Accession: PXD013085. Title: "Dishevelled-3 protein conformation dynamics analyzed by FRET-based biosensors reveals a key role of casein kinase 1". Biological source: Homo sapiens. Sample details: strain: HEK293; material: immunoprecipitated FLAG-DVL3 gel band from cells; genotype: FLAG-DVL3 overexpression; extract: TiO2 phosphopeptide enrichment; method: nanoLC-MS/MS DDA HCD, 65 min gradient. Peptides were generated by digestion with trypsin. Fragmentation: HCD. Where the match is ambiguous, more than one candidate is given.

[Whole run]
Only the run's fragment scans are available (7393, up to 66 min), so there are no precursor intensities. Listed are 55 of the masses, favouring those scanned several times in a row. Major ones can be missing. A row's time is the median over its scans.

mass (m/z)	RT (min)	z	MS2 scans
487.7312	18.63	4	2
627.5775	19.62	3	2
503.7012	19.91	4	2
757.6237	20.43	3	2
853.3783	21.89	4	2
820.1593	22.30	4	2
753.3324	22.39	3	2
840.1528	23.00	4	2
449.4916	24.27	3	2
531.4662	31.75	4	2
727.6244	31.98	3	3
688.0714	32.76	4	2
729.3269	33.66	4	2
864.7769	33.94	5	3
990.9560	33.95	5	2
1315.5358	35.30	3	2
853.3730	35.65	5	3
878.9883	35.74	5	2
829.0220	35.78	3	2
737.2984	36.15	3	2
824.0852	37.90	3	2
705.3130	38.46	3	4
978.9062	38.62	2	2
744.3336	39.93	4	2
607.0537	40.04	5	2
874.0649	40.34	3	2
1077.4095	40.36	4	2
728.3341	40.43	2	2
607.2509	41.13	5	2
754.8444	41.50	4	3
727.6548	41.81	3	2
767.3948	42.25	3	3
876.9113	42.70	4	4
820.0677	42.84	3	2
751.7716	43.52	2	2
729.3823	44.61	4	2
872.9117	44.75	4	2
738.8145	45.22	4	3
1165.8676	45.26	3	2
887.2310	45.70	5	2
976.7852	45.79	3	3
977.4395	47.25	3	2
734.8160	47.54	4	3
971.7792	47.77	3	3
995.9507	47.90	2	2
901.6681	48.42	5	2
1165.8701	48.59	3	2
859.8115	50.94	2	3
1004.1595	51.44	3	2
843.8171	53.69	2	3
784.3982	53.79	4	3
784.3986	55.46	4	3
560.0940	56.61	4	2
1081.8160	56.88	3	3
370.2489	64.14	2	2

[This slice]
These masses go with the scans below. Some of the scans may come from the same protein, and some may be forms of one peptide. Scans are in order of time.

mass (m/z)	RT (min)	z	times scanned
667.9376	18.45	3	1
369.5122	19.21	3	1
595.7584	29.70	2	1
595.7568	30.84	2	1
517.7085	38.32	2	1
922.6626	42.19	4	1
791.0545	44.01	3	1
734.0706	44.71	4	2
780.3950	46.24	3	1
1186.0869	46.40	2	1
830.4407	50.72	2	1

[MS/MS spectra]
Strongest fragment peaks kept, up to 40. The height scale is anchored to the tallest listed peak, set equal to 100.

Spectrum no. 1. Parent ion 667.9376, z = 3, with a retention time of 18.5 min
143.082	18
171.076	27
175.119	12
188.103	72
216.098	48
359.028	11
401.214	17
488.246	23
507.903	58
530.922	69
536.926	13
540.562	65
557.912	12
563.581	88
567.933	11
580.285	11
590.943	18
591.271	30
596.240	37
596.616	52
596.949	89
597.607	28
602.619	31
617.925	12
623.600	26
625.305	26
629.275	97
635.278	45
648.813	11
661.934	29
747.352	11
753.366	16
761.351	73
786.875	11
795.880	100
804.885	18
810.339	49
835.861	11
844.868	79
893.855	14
Peptide call: NTPS(ph)QHSHS(ph)IQHSPER
Confidence: 60%
Alternatives: NTPS(ph)QHS(ph)HSIQHSPER, probability 35%
Localization is not certain.
Fragment annotation for the leading candidate: 175.119 y1 +R | 401.214 y3 +PE | 488.246 y4 +S | 625.305 y5 +H | 753.366 y6 +Q | 629.275 y10++ | 893.855 y14++ | 596.240 y14+++ | 216.098 b2 +NT | 580.285 y10-H3PO4++ | 648.813 y11-H3PO4++ | 844.868 y14-H3PO4++ | 188.103 a2 | 635.278 precursor-H3PO4+++ | 661.934 precursor-H2O+++

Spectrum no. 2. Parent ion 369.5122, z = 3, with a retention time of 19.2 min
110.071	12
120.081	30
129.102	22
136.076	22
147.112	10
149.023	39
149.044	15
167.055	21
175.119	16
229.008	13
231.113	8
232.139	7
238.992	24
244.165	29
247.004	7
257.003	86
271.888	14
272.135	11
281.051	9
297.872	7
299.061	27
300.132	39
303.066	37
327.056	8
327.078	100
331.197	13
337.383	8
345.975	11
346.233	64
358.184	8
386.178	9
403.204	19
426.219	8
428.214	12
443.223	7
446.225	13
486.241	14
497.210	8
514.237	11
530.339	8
Peptide call: RDNQFDSPK
Confidence: 99%
Fragment annotation: 147.112 y1 +K | 244.165 y2 +P | 331.197 y3 +S | 446.225 y4 +D | 272.135 b2 +RD | 386.178 b3 +N | 514.237 b4 +Q | 129.102 y1-H2O | 428.214 y4-H2O | 497.210 b4-NH3 | 358.184 a3 | 486.241 a4 | 120.081 immonium F

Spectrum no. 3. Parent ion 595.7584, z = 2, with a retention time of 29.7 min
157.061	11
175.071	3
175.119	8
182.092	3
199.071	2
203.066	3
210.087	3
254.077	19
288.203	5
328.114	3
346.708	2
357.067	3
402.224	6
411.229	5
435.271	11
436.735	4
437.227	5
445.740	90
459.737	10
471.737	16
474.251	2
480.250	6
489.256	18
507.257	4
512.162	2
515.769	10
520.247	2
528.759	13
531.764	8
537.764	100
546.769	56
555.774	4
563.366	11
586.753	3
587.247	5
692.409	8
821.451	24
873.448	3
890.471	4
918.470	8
Peptide call: DSS(ph)EEKFLR
Confidence: 99%
Fragment annotation: 175.119 y1 +R | 288.203 y2 +L | 435.271 y3 +F | 563.366 y4 +K | 692.409 y5 +E | 346.708 y5++ | 821.451 y6 +E | 411.229 y6++ | 203.066 b2 +DS | 402.224 y6-H2O++ | 890.471 y7-H3PO4 | 445.740 y7-H3PO4++ | 489.256 y8-H3PO4++ | 175.071 a2 | 546.769 precursor-H3PO4++ | 586.753 precursor-H2O++ | 587.247 precursor-NH3++

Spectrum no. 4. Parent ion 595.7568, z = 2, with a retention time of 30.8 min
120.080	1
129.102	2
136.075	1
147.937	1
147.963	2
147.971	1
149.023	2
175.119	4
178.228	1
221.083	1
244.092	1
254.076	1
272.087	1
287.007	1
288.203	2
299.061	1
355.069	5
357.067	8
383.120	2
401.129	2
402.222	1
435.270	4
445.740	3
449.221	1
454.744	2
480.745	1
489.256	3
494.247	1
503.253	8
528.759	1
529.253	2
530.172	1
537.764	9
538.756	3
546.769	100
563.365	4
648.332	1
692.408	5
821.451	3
The same precursor as scan 3. A modification may sit on another residue here, which would move the fragments between the two sites. Recurring here: that scan's y1, y2, y3, y4, y5 and y6.
Peptide call: DS(ph)SEEKFLR
Confidence: 60%
Alternatives: DSS(ph)EEKFLR, probability 40%
Localization is not certain.
Fragment annotation for the leading candidate: 175.119 y1 +R | 288.203 y2 +L | 435.270 y3 +F | 563.365 y4 +K | 692.408 y5 +E | 821.451 y6 +E | 454.744 y7++ +S | 402.222 y6-H2O++ | 445.740 y7-H2O++ | 489.256 y8-H3PO4++ | 272.087 b3-H3PO4 | 401.129 b4-H3PO4 | 530.172 b5-H3PO4 | 546.769 precursor-H3PO4++ | 120.080 immonium F

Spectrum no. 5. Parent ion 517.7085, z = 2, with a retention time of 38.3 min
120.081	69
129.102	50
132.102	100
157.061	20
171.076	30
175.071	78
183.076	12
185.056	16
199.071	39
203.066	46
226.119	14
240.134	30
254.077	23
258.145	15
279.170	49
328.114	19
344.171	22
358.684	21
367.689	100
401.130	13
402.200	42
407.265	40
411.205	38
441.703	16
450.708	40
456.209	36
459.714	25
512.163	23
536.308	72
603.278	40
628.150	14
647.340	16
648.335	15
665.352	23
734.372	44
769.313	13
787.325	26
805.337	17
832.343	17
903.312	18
Peptide call: DSS(ph)EEFKL
Confidence: 98%
Fragment annotation: 132.102 y1 +L | 407.265 y3 +FK | 536.308 y4 +E | 665.352 y5 +E | 832.343 y6 +S(ph) | 203.066 b2 +DS | 628.150 b5 +S(ph)EE | 903.312 b7 +FK | 647.340 y5-H2O | 734.372 y6-H3PO4 | 367.689 y6-H3PO4++ | 411.205 y7-H3PO4++ | 185.056 b2-H2O | 401.130 b4-H3PO4 | 805.337 b7-H3PO4 | 175.071 a2 | 120.081 immonium F

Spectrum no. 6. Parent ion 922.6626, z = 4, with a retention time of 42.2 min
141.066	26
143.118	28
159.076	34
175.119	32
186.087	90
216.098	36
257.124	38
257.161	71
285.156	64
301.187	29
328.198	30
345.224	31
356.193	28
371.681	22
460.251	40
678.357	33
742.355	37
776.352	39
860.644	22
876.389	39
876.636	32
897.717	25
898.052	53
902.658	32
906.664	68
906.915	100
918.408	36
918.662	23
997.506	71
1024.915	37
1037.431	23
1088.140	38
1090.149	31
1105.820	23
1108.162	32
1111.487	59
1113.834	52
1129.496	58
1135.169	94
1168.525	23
Peptide call: GGAVAADGRIEPGDMLLQVNDVNFENM(ox)S(ph)NDDAVR isolated at M+2
Confidence: 25%
Alternatives: GGAVAADGRIEPGDM(ox)LLQVNDVNFENMS(ph)NDDAVR isolated at M+2, probability 20%; GGAVAADGRIEP(ox)GDMLLQVNDVNFENMS(ph)NDDAVR isolated at M+2, probability 5%
Localization is not certain.
Fragment annotation for the leading candidate: 175.119 y1 +R | 345.224 y3 +AV | 460.251 y4 +D | 186.087 b3 +GGA | 285.156 b4 +V | 356.193 b5 +A | 997.506 b11 | 257.161 y2-NH3 | 328.198 y3-NH3

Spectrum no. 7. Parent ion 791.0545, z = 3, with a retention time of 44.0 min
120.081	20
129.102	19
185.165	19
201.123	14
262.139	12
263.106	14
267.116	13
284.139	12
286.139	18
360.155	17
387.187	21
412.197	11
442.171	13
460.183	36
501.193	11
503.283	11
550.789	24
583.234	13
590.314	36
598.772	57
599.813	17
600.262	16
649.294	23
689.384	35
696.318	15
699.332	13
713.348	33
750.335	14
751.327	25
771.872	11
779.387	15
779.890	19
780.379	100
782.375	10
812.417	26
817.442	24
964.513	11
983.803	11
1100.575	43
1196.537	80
Peptide call: IVNGEEAVPGSW(diox)PWQVSLQDK
Confidence: 35%
Fragment annotation: 262.139 y2 +DK | 503.283 y4 +LQ | 590.314 y5 +S | 689.384 y6 +V | 817.442 y7 +Q | 1100.575 y9 +PW | 550.789 y9++ | 780.379 y13++ | 713.348 b7 | 812.417 b8 +V | 129.102 y1-H2O | 771.872 y13-NH3++ | 696.318 b7-NH3 | 185.165 a2 | 201.123 internal SL | 284.139 internal PW | 412.197 internal PWQ | 460.183 internal PGSW(diox)

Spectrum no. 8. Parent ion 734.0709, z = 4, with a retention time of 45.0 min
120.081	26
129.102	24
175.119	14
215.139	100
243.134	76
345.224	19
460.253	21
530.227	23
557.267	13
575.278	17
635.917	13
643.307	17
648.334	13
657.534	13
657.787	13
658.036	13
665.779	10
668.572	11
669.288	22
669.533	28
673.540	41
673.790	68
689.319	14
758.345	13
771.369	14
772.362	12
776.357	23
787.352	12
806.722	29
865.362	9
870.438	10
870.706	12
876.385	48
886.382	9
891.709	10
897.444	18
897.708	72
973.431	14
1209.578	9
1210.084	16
Peptide call: IEPGDM(ox)LLQVNDVNFENMS(ph)NDDAVR isolated at M+2
Confidence: 55%
Alternatives: IEP(ox)GDMLLQVNDVNFENMS(ph)NDDAVR isolated at M+2, probability 20%; IEPGDMLLQVNDVNFENM(ox)S(ph)NDDAVR isolated at M+2, probability 10%
Localization is not certain.
Fragment annotation for the leading candidate: 175.119 y1 +R | 345.224 y3 +AV | 460.253 y4 +D | 575.278 y5 +D | 689.319 y6 +N | 243.134 b2 +IE | 557.267 y5-H2O | 758.345 y7-H3PO4 | 1209.578 b11-NH3 | 215.139 a2 | 530.227 internal PGDM(ox)L | 643.307 internal PGDM(ox)LL | 120.081 immonium F

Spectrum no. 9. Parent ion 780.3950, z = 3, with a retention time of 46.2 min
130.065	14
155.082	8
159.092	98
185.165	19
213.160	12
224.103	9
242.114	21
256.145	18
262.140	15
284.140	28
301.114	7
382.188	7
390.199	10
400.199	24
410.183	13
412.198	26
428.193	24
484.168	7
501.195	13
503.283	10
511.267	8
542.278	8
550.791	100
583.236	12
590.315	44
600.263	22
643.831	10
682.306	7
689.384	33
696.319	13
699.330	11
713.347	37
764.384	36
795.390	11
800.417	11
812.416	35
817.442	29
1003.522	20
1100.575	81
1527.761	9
Peptide call: IVNGEEAVPGSWPWQVSLQDK
Confidence: 99%
Fragment annotation: 262.140 y2 +DK | 390.199 y3 +Q | 503.283 y4 +L | 590.315 y5 +S | 689.384 y6 +V | 817.442 y7 +Q | 1003.522 y8 +W | 1100.575 y9 +P | 550.791 y9++ | 643.831 y10++ +W | 1527.761 y13 +PGS | 764.384 y13++ | 213.160 b2 +IV | 713.347 b7 | 812.416 b8 +V | 800.417 y7-NH3 | 542.278 y9-NH3++ | 696.319 b7-NH3 | 795.390 b8-NH3 | 185.165 a2 | 155.082 internal PG | 224.103 internal PGS-H2O | 242.114 internal PGS | 256.145 internal WP-CO | 284.140 internal WP | 301.114 internal NGE | 412.198 internal PWQ | 428.193 internal PGSW | 511.267 internal PWQV | 159.092 immonium W

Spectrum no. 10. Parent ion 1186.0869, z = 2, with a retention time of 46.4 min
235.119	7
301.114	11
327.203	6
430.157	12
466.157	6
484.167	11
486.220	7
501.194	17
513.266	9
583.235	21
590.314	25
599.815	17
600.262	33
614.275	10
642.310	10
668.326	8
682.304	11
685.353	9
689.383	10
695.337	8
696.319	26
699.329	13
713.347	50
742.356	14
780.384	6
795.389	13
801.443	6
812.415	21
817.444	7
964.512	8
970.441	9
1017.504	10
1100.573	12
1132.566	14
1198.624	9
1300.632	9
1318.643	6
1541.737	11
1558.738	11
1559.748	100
Relative to scan 9, the neutral mass is about 32.00 Da heavier. Recurring here: scan 9's b7, b8, y5, y6 and y7. Moved by the same mass, divided by the ion's charge: that scan's y9 to 1132.566, y13 to 1559.748, y13++ to 780.384.
Peptide call: IVNGEEAVPGSWPW(diox)QVSLQDK
Confidence: 70%
Alternatives: IVNGEEAVPGSW(diox)PWQVSLQDK, probability 15%
Localization is not certain.
Fragment annotation for the leading candidate: 590.314 y5 | 689.383 y6 +V | 817.444 y7 +Q | 1132.566 y9 +PW(diox) | 1318.643 y10 +W | 1559.748 y13 +PGS | 780.384 y13++ | 327.203 b3 +IVN | 513.266 b5 +GE | 642.310 b6 +E | 713.347 b7 +A | 812.415 b8 +V | 1017.504 y8-H2O | 1300.632 y10-H2O | 1541.737 y13-H2O | 695.337 b7-H2O | 696.319 b7-NH3 | 795.389 b8-NH3 | 685.353 a7 | 301.114 internal NGE | 430.157 internal NGEE

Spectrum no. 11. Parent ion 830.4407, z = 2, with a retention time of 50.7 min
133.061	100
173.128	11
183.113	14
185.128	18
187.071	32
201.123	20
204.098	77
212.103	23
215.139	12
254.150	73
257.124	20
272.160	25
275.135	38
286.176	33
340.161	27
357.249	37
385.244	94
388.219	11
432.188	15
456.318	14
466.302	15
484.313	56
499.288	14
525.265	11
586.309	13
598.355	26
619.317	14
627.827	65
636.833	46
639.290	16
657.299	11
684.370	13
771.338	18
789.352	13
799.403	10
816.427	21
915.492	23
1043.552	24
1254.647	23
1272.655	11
Peptide call: VTALVNW(diox)VQQTLAAN
Confidence: 90%
Fragment annotation: 133.061 y1 +N | 204.098 y2 +A | 275.135 y3 +A | 388.219 y4 +L | 201.123 b2 +VT | 272.160 b3 +A | 385.244 b4 +L | 484.313 b5 +V | 598.355 b6 +N | 816.427 b7 +W(diox) | 915.492 b8 +V | 1043.552 b9 +Q | 1272.655 b11 +QT | 187.071 y2-NH3 | 257.124 y3-H2O | 183.113 b2-H2O | 254.150 b3-H2O | 466.302 b5-H2O | 799.403 b7-NH3 | 1254.647 b11-H2O | 173.128 a2 | 357.249 a4 | 456.318 a5 | 185.128 internal AL | 215.139 internal TL | 286.176 internal TAL | 432.188 internal VNW(diox)

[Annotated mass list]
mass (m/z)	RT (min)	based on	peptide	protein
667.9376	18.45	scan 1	NTPS(ph)QHSHS(ph)IQHSPER (site uncertain)	BCLAF1
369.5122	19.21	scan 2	RDNQFDSPK	IRS4
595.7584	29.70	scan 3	DSS(ph)EEKFLR	STATH
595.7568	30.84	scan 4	DS(ph)SEEKFLR (site uncertain)	STATH
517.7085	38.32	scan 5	DSS(ph)EEFKL	STARD9
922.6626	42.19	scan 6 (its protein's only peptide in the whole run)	GGAVAADGRIEPGDMLLQVNDVNFENM(ox)S(ph)NDDAVR isolated at M+2 (only a guess)	DVL1 (or a close relative), if the peptide is right (rests on one peptide)
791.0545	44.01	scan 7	IVNGEEAVPGSW(diox)PWQVSLQDK (only a guess)	Chymotrypsinogen A (P00766) of Bos taurus, a contaminant, if the peptide is right
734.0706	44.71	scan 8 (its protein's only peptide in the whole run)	IEPGDM(ox)LLQVNDVNFENMS(ph)NDDAVR isolated at M+2 (site uncertain)	DVL1 (or a close relative) (rests on one peptide)
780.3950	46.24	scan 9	IVNGEEAVPGSWPWQVSLQDK	Chymotrypsinogen A (P00766) of Bos taurus, a contaminant
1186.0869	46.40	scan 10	IVNGEEAVPGSWPW(diox)QVSLQDK (site uncertain)	Chymotrypsinogen A (P00766) of Bos taurus, a contaminant
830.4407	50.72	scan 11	VTALVNW(diox)VQQTLAAN	Chymotrypsinogen A (P00766) of Bos taurus, a contaminant

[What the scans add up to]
- Scans 9, 10 and 11: 2 peptides of Chymotrypsinogen A (P00766, Bos taurus), a common contaminant. These scans cover residues 16-36 and 231-245 of its 245 residues. Scan 7 may belong here too.